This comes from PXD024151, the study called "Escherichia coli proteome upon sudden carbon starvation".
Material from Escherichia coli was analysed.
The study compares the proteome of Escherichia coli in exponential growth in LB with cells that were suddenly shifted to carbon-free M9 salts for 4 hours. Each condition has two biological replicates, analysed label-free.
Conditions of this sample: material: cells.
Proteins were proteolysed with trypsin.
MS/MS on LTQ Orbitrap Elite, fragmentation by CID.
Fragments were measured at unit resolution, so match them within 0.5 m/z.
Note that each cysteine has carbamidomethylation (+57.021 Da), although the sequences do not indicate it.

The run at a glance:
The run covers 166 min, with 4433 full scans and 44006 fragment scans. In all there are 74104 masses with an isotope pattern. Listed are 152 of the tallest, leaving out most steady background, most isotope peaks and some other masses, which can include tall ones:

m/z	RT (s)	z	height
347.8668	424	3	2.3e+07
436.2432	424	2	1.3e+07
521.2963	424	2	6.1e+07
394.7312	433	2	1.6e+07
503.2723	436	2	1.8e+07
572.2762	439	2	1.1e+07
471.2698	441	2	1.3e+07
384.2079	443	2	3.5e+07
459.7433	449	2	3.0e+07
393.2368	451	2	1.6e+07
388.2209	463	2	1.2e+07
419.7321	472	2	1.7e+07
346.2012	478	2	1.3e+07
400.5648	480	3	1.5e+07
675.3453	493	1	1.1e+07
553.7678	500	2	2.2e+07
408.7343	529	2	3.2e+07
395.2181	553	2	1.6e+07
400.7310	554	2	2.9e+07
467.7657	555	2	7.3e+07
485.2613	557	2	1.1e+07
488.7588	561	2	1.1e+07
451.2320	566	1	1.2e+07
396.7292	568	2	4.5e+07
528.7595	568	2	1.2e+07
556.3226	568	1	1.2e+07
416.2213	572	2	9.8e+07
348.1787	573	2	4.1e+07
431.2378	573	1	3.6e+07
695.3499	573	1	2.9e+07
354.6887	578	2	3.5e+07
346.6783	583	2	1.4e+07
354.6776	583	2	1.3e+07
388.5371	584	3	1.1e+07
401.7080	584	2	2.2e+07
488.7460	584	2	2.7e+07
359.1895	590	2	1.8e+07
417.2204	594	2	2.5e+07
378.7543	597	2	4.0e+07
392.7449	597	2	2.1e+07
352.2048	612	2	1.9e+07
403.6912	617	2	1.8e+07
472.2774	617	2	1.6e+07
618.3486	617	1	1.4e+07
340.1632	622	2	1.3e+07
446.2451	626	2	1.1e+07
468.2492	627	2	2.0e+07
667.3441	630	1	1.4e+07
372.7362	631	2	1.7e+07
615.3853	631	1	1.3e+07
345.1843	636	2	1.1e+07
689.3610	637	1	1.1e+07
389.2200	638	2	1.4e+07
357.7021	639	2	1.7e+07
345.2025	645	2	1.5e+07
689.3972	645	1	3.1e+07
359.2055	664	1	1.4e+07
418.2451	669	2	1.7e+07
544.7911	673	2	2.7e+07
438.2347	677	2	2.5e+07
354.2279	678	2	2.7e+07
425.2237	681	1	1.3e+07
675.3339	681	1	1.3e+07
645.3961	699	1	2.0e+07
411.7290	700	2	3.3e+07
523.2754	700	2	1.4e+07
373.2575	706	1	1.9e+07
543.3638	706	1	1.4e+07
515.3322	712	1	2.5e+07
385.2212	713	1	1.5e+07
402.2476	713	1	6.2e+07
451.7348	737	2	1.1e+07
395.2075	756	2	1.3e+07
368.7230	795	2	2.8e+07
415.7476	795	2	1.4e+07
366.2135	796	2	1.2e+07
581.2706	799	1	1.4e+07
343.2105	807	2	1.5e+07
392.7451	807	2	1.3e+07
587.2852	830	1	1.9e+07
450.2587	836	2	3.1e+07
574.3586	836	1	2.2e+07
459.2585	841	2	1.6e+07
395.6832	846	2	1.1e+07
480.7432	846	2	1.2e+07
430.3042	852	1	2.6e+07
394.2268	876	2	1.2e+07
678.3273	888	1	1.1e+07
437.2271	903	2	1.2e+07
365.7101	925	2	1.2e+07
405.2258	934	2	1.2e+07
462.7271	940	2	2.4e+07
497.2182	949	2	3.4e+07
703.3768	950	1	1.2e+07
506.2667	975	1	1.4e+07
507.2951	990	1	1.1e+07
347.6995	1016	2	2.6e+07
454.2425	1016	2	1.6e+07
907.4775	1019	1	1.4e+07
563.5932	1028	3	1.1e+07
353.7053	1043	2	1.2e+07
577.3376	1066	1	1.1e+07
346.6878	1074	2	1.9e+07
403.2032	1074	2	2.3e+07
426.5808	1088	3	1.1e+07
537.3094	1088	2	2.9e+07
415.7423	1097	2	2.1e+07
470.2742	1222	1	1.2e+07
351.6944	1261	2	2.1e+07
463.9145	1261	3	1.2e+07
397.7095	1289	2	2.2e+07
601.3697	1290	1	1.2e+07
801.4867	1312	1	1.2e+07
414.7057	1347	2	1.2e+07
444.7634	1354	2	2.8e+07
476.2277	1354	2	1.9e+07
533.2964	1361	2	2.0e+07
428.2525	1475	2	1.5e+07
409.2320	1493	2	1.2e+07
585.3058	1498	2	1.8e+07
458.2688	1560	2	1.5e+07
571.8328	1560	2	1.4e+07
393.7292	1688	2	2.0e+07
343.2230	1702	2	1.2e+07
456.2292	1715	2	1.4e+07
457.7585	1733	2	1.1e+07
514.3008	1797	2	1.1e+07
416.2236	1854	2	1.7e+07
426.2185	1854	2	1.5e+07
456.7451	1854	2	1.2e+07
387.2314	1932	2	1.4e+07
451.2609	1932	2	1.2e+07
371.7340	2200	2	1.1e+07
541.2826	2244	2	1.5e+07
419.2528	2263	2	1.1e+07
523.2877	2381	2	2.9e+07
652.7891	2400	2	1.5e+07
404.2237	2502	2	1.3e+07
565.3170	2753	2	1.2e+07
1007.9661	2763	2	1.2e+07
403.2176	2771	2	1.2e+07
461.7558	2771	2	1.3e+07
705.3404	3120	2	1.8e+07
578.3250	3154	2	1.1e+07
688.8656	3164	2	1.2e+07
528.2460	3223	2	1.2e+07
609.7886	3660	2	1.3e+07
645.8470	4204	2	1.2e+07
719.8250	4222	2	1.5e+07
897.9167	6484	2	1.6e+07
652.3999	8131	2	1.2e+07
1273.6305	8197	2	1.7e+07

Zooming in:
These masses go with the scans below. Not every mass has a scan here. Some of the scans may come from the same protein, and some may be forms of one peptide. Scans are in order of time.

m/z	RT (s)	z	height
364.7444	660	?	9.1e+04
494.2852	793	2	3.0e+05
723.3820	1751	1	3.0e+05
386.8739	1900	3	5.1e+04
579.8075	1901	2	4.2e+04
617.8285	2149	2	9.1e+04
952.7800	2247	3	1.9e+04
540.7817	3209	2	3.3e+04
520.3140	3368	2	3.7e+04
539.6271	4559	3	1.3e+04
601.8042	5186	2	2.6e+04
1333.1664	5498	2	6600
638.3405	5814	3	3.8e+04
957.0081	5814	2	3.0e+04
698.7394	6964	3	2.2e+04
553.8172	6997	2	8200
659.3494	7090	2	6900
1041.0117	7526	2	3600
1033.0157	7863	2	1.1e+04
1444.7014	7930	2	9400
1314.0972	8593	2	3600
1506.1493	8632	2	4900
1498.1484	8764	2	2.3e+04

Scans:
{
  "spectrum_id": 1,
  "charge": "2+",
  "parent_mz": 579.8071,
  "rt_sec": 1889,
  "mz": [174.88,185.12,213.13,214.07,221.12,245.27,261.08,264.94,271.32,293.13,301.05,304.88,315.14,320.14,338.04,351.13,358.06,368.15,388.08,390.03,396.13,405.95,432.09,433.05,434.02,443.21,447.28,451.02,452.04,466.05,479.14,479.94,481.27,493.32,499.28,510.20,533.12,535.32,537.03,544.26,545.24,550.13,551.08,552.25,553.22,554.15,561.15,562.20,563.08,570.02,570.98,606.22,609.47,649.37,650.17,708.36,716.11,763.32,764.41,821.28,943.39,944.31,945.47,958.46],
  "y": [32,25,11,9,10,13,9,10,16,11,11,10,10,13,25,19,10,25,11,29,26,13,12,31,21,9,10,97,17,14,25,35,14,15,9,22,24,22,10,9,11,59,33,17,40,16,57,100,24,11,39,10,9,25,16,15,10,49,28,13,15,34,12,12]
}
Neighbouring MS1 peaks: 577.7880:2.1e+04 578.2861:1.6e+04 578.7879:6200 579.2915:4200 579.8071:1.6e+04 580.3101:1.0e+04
Peak labels:
* 174.88 = y1
* 320.14 = y2-H2O
* 338.04 = y2
* 396.13 = b4
* 433.05 = y3-H2O
* 451.02 = y3
* 452.04 = y3 M+1
* 479.14 = y8^2
* 510.20 = b5
* 550.13 = y4
* 570.98 = precursor-H2O^2
* 649.37 = y5
* 708.36 = b7
* 763.32 = y6
* 764.41 = y6 M+1
* 821.28 = b8
Peptide: SNGHNVVIYR
Certainty: confident

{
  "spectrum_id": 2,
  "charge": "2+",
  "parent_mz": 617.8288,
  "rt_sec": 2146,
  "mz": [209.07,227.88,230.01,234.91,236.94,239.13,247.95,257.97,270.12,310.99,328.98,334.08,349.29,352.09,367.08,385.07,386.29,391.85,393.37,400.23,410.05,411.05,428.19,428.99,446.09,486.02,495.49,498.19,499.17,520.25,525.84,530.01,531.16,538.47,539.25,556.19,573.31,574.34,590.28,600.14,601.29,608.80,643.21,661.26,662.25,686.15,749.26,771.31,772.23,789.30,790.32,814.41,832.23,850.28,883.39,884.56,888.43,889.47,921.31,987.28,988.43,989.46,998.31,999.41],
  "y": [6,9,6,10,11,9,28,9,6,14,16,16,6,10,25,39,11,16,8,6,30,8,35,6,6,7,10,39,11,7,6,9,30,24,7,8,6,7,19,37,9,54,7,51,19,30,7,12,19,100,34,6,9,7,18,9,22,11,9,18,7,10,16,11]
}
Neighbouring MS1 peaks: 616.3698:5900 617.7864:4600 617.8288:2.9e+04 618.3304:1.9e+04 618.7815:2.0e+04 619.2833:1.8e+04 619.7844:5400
Peak labels:
* 230.01 = y2-H2O
* 247.95 = y2
* 328.98 = b4-H2O
* 367.08 = y3-H2O
* 385.07 = y3
* 428.19 = b5-H2O
* 446.09 = b5
* 498.19 = y4
* 499.17 = y4 M+1
* 556.19 = b6-H2O
* 574.34 = b6
* 608.80 = precursor-H2O^2
* 643.21 = y5-H2O
* 661.26 = y5
* 662.25 = y5 M+1
* 771.31 = y6-H2O
* 789.30 = y6
* 790.32 = y6 M+1
* 832.23 = b8-H2O
* 850.28 = b8
* 888.43 = y7
* 889.47 = y7 M+1
* 987.28 = b9
* 988.43 = b9 M+1
* 989.46 = y8
Peptide: GTSTVQYLHTK
Certainty: confident

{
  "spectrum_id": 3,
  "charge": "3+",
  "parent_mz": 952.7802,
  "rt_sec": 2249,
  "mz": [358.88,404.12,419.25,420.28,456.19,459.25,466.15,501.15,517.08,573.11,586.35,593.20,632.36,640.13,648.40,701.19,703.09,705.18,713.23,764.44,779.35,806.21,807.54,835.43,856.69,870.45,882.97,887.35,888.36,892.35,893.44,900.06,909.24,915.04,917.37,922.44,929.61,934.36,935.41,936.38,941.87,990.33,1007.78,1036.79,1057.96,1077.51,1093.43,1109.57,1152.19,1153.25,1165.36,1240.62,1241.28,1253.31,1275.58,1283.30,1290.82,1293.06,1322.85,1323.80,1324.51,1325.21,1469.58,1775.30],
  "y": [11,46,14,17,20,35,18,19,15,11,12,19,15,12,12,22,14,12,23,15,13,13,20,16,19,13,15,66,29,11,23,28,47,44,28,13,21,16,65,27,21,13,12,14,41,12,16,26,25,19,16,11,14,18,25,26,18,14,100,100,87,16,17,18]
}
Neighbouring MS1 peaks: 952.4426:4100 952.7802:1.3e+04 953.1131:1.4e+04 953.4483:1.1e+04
Peak labels: no assignments
Peptide: no peptide assigned

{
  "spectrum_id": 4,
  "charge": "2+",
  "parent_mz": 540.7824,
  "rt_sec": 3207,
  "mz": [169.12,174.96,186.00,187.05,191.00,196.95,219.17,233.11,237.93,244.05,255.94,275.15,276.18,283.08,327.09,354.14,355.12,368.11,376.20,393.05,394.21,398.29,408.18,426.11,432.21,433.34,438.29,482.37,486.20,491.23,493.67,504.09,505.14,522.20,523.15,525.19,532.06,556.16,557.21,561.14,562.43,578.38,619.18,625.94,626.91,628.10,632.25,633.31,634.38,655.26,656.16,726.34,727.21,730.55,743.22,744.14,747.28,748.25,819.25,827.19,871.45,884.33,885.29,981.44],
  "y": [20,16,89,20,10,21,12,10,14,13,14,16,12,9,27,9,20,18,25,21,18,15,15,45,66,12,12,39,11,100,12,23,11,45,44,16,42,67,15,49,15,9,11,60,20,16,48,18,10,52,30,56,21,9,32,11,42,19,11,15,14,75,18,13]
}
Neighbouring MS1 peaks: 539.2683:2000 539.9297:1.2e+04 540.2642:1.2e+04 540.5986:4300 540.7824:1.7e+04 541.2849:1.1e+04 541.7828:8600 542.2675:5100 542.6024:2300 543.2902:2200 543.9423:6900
Peak labels:
* 169.12 = a2
* 174.96 = y1
* 196.95 = b2
* 244.05 = y2-H2O
* 327.09 = a4
* 355.12 = b4
* 393.05 = y3
* 408.18 = b5-H2O
* 426.11 = b5
* 491.23 = y9^2
* 525.19 = b6
* 532.06 = precursor-H2O^2
* 556.16 = y4
* 557.21 = y4 M+1
* 655.26 = y5
* 726.34 = y6
* 727.21 = y6 M+1
* 819.25 = b8
* 827.19 = y7
* 884.33 = y8
* 885.29 = y8 M+1
* 981.44 = y9
Peptide: VPGTAVYMSR
Certainty: confident

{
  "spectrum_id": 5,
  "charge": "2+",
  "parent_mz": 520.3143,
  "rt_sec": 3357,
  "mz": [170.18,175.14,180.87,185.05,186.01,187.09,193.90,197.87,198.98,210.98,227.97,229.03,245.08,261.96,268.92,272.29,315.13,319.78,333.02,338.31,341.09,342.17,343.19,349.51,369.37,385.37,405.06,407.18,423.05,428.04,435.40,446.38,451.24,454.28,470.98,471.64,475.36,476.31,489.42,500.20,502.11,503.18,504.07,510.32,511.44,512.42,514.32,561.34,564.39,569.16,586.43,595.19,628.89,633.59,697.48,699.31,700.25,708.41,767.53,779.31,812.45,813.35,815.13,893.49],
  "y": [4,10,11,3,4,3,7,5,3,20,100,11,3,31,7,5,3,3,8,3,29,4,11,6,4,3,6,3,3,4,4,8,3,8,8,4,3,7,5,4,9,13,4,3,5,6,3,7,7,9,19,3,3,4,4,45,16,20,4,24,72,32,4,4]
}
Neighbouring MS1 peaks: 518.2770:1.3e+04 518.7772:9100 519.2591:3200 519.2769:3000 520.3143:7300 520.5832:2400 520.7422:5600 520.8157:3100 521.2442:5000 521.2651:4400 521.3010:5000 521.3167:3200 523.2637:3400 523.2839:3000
Peak labels:
* 210.98 = b2-NH3
* 227.97 = b2
* 341.09 = b3
* 343.19 = y3
* 569.16 = b5
* 586.43 = y5
* 697.48 = b6
* 699.31 = y6
* 700.25 = y6 M+1
* 812.45 = y7
* 813.35 = y7 M+1
* 893.49 = b8
Peptide: VQIIDQPVK
Certainty: confident

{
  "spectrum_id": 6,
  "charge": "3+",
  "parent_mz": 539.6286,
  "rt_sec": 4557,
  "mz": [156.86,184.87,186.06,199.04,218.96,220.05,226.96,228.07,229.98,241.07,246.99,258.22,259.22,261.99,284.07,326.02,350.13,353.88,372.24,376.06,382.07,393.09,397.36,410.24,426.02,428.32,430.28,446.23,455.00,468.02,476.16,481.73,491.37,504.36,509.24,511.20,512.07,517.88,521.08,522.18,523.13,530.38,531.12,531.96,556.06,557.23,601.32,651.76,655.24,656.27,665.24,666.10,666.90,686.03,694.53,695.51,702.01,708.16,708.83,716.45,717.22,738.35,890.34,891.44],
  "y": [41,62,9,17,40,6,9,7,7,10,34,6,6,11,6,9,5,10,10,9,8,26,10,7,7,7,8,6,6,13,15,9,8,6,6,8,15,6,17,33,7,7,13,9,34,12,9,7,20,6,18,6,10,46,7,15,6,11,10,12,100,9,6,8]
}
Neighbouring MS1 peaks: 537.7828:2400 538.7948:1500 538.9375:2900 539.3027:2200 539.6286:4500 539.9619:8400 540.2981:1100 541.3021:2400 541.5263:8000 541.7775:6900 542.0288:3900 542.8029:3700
Relative to scan 4, the neutral mass is about 536.31 Da heavier. Recurring here: scan 4's y3, y4, y5 and y9^2. Shifted by that mass: scan 4's b4 to 891.44 (b9 here).
Peak labels:
* 156.86 = a2 or y1-H2O
* 184.87 = b2
* 261.99 = y2
* 376.06 = y3-NH3
* 393.09 = y3
* 446.23 = b9^2
* 481.73 = b10^2
* 491.37 = y9^2
* 522.18 = b11-H2O^2
* 531.12 = b11^2
* 556.06 = y4
* 557.23 = y4 M+1
* 655.24 = y5
* 656.27 = y5 M+1
* 717.22 = y13^2
* 891.44 = b9
Peptide: SPPVRVPGTAVYMSR
Certainty: confident

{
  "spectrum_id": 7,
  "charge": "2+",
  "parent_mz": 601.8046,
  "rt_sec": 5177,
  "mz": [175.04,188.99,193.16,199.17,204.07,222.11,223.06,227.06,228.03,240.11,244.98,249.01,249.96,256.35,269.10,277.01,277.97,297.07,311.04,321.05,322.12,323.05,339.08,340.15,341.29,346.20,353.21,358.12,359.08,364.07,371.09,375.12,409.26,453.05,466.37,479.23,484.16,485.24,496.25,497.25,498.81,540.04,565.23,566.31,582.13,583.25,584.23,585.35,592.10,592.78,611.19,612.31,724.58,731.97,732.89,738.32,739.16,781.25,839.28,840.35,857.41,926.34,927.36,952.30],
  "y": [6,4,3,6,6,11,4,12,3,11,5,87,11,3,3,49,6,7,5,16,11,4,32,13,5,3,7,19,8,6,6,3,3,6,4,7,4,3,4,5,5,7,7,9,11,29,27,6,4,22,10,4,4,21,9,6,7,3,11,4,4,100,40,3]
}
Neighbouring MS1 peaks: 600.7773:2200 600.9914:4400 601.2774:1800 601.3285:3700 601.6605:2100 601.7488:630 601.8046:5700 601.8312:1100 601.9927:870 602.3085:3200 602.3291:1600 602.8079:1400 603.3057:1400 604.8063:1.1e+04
Peak labels:
* 249.01 = a2
* 277.01 = b2
* 346.20 = b3-H2O
* 364.07 = b3
* 409.26 = y3
* 496.25 = y4
* 592.78 = precursor-H2O^2
* 611.19 = y5
* 612.31 = y5 M+1
* 839.28 = y7
* 840.35 = y7 M+1
* 926.34 = y8
* 927.36 = y8 M+1
Peptide: YISDIDSYVK
Certainty: confident

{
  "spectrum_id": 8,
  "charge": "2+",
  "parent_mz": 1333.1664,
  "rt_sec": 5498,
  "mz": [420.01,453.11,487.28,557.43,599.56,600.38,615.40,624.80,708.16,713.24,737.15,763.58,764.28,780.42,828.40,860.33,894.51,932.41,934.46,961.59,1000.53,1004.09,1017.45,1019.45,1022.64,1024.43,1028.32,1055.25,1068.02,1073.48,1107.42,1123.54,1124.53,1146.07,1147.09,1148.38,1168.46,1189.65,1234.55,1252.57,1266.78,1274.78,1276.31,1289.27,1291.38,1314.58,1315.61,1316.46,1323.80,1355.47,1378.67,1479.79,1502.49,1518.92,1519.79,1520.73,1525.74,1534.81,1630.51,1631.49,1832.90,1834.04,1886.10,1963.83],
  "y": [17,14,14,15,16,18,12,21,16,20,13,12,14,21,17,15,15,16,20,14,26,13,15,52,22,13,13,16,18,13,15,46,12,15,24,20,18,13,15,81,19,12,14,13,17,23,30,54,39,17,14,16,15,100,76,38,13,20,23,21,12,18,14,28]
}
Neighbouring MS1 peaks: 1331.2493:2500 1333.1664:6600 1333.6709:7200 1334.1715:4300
Peak labels:
* 780.42 = y6
* 894.51 = y7
* 1000.53 = b10-H2O
* 1022.64 = y8
* 1123.54 = y9
* 1124.53 = y9 M+1
* 1146.07 = y20^2
* 1234.55 = y10-H2O
* 1252.57 = y10
* 1519.79 = y13
* 1520.73 = y13 M+1
* 1525.74 = b15-NH3
* 1832.90 = y16
Peptide: SVSTLESENAQPVAQ[+0.9840]TQNSELIYR
Certainty: leaning

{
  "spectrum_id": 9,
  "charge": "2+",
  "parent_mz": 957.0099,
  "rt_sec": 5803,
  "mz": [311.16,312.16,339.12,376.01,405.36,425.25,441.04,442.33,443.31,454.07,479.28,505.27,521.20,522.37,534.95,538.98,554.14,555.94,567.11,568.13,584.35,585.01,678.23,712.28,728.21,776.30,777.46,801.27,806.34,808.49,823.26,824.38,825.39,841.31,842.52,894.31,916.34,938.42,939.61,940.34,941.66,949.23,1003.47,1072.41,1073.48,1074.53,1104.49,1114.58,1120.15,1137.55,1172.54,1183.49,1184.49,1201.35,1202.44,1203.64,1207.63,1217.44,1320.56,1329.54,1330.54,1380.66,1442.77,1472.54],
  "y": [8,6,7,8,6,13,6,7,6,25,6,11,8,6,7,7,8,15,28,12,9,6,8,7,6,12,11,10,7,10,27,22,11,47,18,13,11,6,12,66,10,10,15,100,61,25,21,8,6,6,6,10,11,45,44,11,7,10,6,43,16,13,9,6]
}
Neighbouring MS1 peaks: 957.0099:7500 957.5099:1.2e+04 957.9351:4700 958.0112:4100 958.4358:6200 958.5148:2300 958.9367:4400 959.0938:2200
Peak labels:
* 376.01 = y4
* 454.07 = b5-NH3
* 479.28 = y10-H2O^2
* 505.27 = y5 or b10^2
* 567.11 = b6-NH3
* 568.13 = b6-NH3 M+1
* 584.35 = b6
* 712.28 = b7
* 776.30 = y8
* 823.26 = b8-H2O
* 841.31 = b8
* 938.42 = b9
* 1072.41 = y11
* 1073.48 = y11 M+1
* 1137.55 = b11
* 1183.49 = y12-H2O
* 1184.49 = y12-NH3
* 1201.35 = y12
* 1320.56 = b13-NH3
* 1329.54 = y13
* 1330.54 = y13 M+1
* 1380.66 = a14
* 1442.77 = y14
Peptide: NIGDALKEPAQSLAESAAK
Certainty: fairly confident

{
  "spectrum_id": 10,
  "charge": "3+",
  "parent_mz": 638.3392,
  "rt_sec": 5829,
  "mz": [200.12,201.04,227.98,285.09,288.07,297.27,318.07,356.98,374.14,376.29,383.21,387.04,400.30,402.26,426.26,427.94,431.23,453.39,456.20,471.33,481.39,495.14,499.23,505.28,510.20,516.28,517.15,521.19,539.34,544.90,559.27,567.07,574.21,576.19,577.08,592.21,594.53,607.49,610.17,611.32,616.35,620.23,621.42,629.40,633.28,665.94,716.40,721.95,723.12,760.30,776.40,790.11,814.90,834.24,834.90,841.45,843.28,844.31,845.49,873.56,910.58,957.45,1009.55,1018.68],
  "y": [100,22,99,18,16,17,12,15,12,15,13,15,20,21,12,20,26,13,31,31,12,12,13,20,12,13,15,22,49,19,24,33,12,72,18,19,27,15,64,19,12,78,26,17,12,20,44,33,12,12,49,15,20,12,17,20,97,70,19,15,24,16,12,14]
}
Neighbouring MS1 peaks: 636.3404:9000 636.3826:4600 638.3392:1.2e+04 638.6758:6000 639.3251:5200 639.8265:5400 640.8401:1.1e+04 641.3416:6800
The same neutral mass as scan 9, at another charge and at about the same time. Recurring here: scan 9's b8, y4 and y8.
Peak labels:
* 200.12 = a2 or y2-H2O
* 227.98 = b2
* 285.09 = b3
* 356.98 = b7^2
* 376.29 = y4
* 383.21 = b4-NH3
* 400.30 = b4
* 471.33 = b5
* 505.28 = y5 or b10^2
* 559.27 = y6-NH3
* 576.19 = y6
* 577.08 = y6 M+1
* 721.95 = y14^2
* 776.40 = y8
* 814.90 = y16^2
* 841.45 = b8
* 843.28 = y17^2
* 1009.55 = b10
Peptide: NIGDALKEPAQSLAESAAK
Certainty: confident

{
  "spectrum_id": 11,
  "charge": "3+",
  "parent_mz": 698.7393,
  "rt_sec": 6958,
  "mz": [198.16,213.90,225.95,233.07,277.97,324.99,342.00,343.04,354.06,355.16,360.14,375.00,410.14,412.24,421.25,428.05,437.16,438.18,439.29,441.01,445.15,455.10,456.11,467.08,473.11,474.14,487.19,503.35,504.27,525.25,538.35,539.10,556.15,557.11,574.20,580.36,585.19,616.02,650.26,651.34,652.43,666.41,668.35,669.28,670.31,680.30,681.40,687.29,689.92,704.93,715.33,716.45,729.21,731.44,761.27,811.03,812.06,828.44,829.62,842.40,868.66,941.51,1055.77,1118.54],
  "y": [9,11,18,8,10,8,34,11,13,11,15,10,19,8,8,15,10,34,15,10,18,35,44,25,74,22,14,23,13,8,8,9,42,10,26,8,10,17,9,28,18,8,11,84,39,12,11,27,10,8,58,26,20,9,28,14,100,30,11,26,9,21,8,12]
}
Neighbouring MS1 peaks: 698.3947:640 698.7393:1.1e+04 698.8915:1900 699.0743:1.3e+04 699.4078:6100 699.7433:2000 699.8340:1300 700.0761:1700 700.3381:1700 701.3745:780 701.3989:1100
Peak labels:
* 342.00 = b4-H2O
* 360.14 = b4
* 445.15 = a5
* 455.10 = b5-H2O
* 456.11 = b5-NH3
* 473.11 = b5
* 474.14 = b5 M+1
* 503.35 = y4
* 556.15 = b6-H2O
* 557.11 = b6-H2O M+1
* 574.20 = b6
* 669.28 = b7-H2O
* 670.31 = b7-H2O M+1
* 687.29 = b7
* 715.33 = y6
* 716.45 = y6 M+1
* 828.44 = y7
* 829.62 = y7 M+1
* 941.51 = y8
Peptide: SGSQLTIPQQLILPDTVRK
Certainty: fairly confident

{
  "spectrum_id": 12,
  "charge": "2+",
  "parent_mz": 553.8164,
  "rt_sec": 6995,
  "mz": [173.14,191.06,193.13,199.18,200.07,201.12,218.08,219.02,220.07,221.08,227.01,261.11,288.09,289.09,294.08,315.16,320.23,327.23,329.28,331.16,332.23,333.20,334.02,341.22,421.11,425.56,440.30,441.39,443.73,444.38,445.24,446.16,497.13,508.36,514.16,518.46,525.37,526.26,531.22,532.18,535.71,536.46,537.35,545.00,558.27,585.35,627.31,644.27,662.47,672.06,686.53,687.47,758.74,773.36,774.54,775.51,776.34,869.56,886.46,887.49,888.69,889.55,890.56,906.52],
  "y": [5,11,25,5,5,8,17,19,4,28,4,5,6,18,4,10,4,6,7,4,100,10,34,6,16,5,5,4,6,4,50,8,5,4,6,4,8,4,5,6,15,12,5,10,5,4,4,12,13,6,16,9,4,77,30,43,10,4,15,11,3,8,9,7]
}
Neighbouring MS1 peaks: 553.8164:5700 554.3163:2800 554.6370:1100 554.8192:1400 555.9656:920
Peak labels:
* 193.13 = a2
* 200.07 = y2-H2O
* 201.12 = y2-NH3
* 218.08 = y2
* 221.08 = b2
* 315.16 = y3-NH3
* 332.23 = y3
* 334.02 = b3
* 421.11 = b4
* 445.24 = y4
* 446.16 = y4 M+1
* 531.22 = b5-H2O
* 532.18 = b5-NH3
* 545.00 = precursor-H2O^2
* 558.27 = y5
* 644.27 = b6-H2O
* 662.47 = b6
* 686.53 = y6
* 687.47 = y6 M+1
* 773.36 = y7
* 774.54 = y7 M+1
* 775.51 = b7
* 776.34 = b7 M+1
* 869.56 = y8-NH3
* 886.46 = y8
* 887.49 = y8 M+1
* 889.55 = b8
Peptide: GYLSQLLNAK
Certainty: confident

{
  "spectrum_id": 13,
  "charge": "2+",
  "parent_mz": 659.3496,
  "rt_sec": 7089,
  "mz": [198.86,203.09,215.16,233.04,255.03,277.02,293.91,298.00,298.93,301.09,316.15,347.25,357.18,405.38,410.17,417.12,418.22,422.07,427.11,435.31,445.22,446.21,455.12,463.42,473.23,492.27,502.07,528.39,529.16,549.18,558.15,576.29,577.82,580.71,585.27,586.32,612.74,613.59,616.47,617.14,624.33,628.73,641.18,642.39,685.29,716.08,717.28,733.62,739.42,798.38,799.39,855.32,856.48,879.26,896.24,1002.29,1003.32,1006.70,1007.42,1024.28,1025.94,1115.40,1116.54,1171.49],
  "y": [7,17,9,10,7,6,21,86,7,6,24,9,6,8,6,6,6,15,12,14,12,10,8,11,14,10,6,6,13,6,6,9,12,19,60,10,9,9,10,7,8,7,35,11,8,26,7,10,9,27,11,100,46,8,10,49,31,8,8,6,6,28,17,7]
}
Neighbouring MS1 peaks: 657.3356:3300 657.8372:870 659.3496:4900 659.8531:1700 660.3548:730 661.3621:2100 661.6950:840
Peak labels:
* 203.09 = b2
* 277.02 = y2-NH3
* 293.91 = y2
* 298.00 = b3-H2O
* 316.15 = b3
* 422.07 = y3
* 435.31 = a4
* 445.22 = b4-H2O
* 463.42 = b4
* 558.15 = y9^2
* 585.27 = y4
* 586.32 = y4 M+1
* 617.14 = b6-NH3
* 798.38 = y6
* 799.39 = y6 M+1
* 855.32 = y7
* 856.48 = y7 M+1
* 879.26 = b8-NH3
* 896.24 = b8
* 1002.29 = y8
* 1003.32 = y8 M+1
* 1007.42 = b9-NH3
* 1024.28 = b9
* 1115.40 = y9
* 1116.54 = y9 M+1
* 1171.49 = b10
Peptide: TTLFGNVYQFK
Certainty: confident

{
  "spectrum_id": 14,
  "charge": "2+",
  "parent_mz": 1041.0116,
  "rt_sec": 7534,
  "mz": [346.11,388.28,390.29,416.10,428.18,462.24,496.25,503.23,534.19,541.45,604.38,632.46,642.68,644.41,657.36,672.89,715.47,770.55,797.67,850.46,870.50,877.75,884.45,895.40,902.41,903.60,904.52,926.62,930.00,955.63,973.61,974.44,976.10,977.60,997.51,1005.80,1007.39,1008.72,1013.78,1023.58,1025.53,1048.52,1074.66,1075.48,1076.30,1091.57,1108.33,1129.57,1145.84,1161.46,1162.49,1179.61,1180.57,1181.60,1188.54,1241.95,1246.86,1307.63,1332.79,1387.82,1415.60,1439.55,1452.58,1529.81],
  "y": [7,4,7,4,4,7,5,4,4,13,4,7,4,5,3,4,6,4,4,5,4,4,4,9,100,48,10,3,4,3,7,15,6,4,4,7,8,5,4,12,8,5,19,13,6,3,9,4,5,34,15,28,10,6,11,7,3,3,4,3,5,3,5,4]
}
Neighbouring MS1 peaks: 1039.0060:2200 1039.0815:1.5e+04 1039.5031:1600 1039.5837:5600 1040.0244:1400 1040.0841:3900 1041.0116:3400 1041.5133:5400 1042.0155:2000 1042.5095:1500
Peak labels:
* 428.18 = b4-H2O
* 541.45 = y5
* 604.38 = a6
* 632.46 = b6
* 902.41 = y8
* 903.60 = y8 M+1
* 955.63 = y9-H2O
* 973.61 = y9
* 1007.39 = b9
* 1074.66 = y10
* 1075.48 = y10 M+1
* 1091.57 = b10-NH3
* 1108.33 = b10
* 1161.46 = b11-H2O
* 1179.61 = b11
* 1180.57 = b11 M+1
* 1439.55 = b13
Peptide: MSNLDAM[+15.9949]DITAPYTPGVLR
Certainty: tentative
Could also be: M[+15.9949]SNLDAMDITAPYTPGVLR (tentative)
Positional isomers that this scan does not fully resolve.

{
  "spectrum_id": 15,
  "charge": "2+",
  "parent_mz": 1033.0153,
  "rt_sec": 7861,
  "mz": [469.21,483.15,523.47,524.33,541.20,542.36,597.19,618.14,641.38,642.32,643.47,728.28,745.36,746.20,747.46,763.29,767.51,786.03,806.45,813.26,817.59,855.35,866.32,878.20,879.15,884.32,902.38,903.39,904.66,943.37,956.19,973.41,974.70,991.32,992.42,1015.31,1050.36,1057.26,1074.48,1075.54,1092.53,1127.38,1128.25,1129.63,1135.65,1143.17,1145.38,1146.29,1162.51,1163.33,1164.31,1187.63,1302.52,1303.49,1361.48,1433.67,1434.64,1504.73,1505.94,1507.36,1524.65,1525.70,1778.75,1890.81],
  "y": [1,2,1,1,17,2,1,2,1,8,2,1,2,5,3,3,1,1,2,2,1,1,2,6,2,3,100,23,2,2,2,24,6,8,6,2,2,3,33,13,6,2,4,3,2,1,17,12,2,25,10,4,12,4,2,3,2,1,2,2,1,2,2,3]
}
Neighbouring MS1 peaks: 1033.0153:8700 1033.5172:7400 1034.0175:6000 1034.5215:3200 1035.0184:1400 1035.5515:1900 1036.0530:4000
Peak labels:
* 541.20 = y5
* 542.36 = y5 M+1
* 642.32 = y6
* 643.47 = y6 M+1
* 745.36 = b7-H2O
* 746.20 = b7-NH3
* 763.29 = b7
* 878.20 = b8
* 879.15 = b8 M+1
* 884.32 = y8-H2O
* 902.38 = y8
* 903.39 = y8 M+1
* 973.41 = y9
* 991.32 = b9
* 992.42 = b9 M+1
* 1074.48 = y10
* 1075.54 = y10 M+1
* 1092.53 = b10
* 1145.38 = b11-H2O
* 1146.29 = b11-H2O M+1
* 1163.33 = b11
* 1164.31 = b11 M+1
* 1187.63 = y11
* 1302.52 = y12
* 1303.49 = y12 M+1
* 1433.67 = y13
* 1434.64 = y13 M+1
* 1890.81 = b18
Peptide: MSNLDAMDITAPYTPGVLR
Certainty: confident

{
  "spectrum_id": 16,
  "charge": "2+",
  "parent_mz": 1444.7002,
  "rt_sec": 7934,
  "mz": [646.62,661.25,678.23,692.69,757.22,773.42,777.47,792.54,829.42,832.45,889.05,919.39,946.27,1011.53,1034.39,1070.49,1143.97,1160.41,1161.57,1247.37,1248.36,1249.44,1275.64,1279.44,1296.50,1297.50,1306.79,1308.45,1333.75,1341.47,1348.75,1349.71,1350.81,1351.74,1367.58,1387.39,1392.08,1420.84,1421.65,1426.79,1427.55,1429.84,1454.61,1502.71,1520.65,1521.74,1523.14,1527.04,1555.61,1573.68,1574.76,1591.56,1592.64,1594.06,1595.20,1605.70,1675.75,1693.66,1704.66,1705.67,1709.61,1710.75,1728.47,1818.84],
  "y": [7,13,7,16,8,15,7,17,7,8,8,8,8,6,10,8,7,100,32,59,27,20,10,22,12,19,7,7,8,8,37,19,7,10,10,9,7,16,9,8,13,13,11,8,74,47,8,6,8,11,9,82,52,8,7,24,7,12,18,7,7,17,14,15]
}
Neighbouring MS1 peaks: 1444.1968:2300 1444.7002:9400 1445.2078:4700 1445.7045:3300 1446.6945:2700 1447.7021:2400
Peak labels:
* 661.25 = b5-NH3
* 678.23 = b5
* 773.42 = b6-H2O
* 832.45 = y7
* 1160.41 = y11
* 1161.57 = y11 M+1
* 1247.37 = y12
* 1248.36 = y12 M+1
* 1279.44 = b10-NH3
* 1296.50 = b10
* 1348.75 = y13
* 1349.71 = y13 M+1
* 1367.58 = b11
* 1502.71 = y15-H2O
* 1520.65 = y15
* 1521.74 = y15 M+1
* 1573.68 = y16-H2O
* 1574.76 = y16-H2O M+1
* 1591.56 = y16
* 1592.64 = y16 M+1
* 1704.66 = y17
* 1705.67 = y17 M+1
* 1709.61 = b15-H2O
* 1710.75 = b15-NH3
* 1818.84 = y18
Peptide: YVTWQIYDNIAATTSPSSGEGLQETR at M+1
Certainty: fairly confident

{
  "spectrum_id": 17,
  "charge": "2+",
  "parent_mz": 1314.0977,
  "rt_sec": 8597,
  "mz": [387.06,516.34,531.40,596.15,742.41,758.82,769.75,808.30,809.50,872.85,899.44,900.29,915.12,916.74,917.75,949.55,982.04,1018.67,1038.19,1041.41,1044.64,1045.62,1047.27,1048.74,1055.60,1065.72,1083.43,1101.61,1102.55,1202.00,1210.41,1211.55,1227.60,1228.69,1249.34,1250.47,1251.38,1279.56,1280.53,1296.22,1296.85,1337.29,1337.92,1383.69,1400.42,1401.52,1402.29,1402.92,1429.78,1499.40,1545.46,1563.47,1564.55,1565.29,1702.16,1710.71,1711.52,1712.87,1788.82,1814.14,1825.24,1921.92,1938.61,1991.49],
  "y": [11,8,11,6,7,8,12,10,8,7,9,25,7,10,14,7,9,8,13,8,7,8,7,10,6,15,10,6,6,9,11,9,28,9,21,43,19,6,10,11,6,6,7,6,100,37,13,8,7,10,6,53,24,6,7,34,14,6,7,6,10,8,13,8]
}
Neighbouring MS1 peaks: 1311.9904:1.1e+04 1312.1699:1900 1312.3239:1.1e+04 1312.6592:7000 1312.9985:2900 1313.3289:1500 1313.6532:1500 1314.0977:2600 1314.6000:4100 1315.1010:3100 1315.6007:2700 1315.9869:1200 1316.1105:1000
Peak labels:
* 531.40 = b5
* 899.44 = b9-H2O
* 900.29 = b9-NH3
* 917.75 = b9
* 1044.64 = y8
* 1083.43 = y9-H2O
* 1101.61 = y9
* 1227.60 = b11
* 1228.69 = b11 M+1
* 1400.42 = y12
* 1401.52 = y12 M+1
* 1545.46 = y13-H2O
* 1563.47 = y13
* 1564.55 = y13 M+1
* 1710.71 = y14
* 1711.52 = y14 M+1
* 1712.87 = b16
* 1921.92 = y16-NH3
* 1938.61 = y16
Peptide: VGNLFSADLFYSPDGEM[+15.9949]FDVMEK
Certainty: tentative
Could also be: VGNLFSADLFYSPDGEMFDVM[+15.9949]EK (doubtful)
Positional isomers that this scan does not fully resolve.

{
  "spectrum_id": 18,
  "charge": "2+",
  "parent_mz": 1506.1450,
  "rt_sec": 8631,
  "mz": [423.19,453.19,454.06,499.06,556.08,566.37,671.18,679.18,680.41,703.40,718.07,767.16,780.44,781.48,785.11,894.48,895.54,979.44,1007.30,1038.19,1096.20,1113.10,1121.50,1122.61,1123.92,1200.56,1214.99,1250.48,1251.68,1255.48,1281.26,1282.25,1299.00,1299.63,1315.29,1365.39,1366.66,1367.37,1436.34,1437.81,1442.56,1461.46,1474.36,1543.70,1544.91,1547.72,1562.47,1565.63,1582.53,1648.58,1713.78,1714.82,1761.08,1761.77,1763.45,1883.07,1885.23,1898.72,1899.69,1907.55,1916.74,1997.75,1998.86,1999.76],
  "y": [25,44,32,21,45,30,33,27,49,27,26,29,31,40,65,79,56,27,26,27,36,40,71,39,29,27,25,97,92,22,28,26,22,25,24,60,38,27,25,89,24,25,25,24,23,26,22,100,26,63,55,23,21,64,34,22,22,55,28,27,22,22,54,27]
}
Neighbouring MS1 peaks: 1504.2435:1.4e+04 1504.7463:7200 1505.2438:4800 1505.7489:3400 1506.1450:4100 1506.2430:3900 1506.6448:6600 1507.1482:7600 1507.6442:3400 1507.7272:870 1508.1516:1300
Peak labels:
* 423.19 = b6-H2O
* 453.19 = y3
* 556.08 = b7
* 566.37 = y4
* 679.18 = y5
* 767.16 = b10-H2O
* 780.44 = y6
* 785.11 = b10
* 894.48 = y7
* 895.54 = y7 M+1
* 1007.30 = y8
* 1121.50 = y9
* 1122.61 = y9 M+1
* 1250.48 = y10
* 1251.68 = y10 M+1
* 1365.39 = y11
* 1547.72 = y13-H2O
* 1565.63 = y13
* 1898.72 = y15
* 1899.69 = y15 M+1
* 1997.75 = y16
Peptide: GGPDGGDGGDGGDVWM[+15.9949]EADENLNTLIDYR
Certainty: confident

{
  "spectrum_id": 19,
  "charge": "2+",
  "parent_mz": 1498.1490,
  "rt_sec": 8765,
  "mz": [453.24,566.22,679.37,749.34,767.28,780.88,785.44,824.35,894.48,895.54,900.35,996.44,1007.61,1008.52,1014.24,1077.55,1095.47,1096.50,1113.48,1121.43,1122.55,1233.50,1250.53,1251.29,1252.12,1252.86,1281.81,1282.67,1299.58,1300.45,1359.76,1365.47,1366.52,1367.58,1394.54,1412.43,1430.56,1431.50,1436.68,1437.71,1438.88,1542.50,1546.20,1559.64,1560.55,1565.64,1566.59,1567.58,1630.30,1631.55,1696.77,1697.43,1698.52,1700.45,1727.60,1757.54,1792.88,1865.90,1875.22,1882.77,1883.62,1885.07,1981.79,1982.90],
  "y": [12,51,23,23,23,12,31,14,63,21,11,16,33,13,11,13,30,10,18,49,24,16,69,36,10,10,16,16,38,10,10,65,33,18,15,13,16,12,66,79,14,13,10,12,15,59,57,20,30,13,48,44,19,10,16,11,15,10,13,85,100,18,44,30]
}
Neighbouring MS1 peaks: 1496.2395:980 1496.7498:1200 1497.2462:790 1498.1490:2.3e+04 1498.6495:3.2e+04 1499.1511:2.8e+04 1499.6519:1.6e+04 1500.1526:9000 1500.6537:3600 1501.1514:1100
Compared with scan 18, this peptide measures about 15.99 Da lighter. The peaks in common include that scan's y4, y5, y7, y8, y9, y10, y11 and y13. Shifted by that mass: scan 18's y15 to 1882.77, y16 to 1981.79.
Peak labels:
* 453.24 = y3
* 566.22 = y4
* 679.37 = y5
* 767.28 = b10-H2O
* 785.44 = b10
* 824.35 = b11-H2O
* 894.48 = y7
* 895.54 = y7 M+1
* 996.44 = b13-H2O
* 1007.61 = y8
* 1008.52 = y8 M+1
* 1014.24 = b13
* 1077.55 = y18^2
* 1113.48 = b14
* 1121.43 = y9
* 1122.55 = y9 M+1
* 1233.50 = y10-NH3
* 1250.53 = y10
* 1299.58 = b15
* 1300.45 = b15 M+1
* 1365.47 = y11
* 1366.52 = y11 M+1
* 1412.43 = b16-H2O
* 1430.56 = b16
* 1431.50 = b16 M+1
* 1436.68 = y12
* 1559.64 = b17
* 1565.64 = y13
* 1566.59 = y13 M+1
* 1630.30 = b18
* 1696.77 = y14
* 1727.60 = b19-H2O
* 1882.77 = y15
* 1883.62 = y15 M+1
* 1981.79 = y16
* 1982.90 = y16 M+1
Peptide: GGPDGGDGGDGGDVWMEADENLNTLIDYR
Certainty: confident

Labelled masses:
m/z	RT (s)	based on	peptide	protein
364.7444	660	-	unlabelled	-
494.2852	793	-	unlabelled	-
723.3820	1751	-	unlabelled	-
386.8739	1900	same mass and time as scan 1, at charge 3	SNGHNVVIYR	trpGD
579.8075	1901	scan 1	SNGHNVVIYR	trpGD
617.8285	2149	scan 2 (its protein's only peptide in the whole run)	GTSTVQYLHTK	yobH (rests on one peptide)
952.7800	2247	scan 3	unlabelled	-
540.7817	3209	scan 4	VPGTAVYMSR	kup
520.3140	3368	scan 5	VQIIDQPVK	erfK
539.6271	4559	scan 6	SPPVRVPGTAVYMSR	kup
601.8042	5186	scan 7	YISDIDSYVK	rcsD
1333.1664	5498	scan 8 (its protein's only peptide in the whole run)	SVSTLESENAQPVAQ[+0.9840]TQNSELIYR (uncertain)	xanP, if the peptide is right (rests on one peptide)
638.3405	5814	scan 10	NIGDALKEPAQSLAESAAK	rcsD
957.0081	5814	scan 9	NIGDALKEPAQSLAESAAK	rcsD
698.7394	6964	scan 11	SGSQLTIPQQLILPDTVRK	erfK
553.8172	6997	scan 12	GYLSQLLNAK	nadR
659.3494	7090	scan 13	TTLFGNVYQFK	eutB
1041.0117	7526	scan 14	MSNLDAM[+15.9949]DITAPYTPGVLR (site uncertain)	yidR
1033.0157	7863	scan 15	MSNLDAMDITAPYTPGVLR	yidR
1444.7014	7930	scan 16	YVTWQIYDNIAATTSPSSGEGLQETR at M+1	rcsD
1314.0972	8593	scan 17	VGNLFSADLFYSPDGEM[+15.9949]FDVMEK (site uncertain)	deoD
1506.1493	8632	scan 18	GGPDGGDGGDGGDVWM[+15.9949]EADENLNTLIDYR	obgE (or a close relative)
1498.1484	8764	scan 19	GGPDGGDGGDGGDVWMEADENLNTLIDYR	obgE (or a close relative)

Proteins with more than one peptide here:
- Scans 4 and 6: 2 peptides of Low affinity potassium transport system protein Kup (kup, Q8XAW9). These scans cover residues 468-482 of its 622 residues.
- Scans 5 and 11: 2 peptides of Probable L,D-transpeptidase ErfK/SrfK (erfK, P39176). These scans cover residues 78-96 and 228-236 of its 310 residues.
- Scans 7, 9, 10 and 16: 3 peptides of Phosphotransferase RcsD (rcsD, P39838). These scans cover residues 69-94, 468-486 and 878-887 of its 890 residues.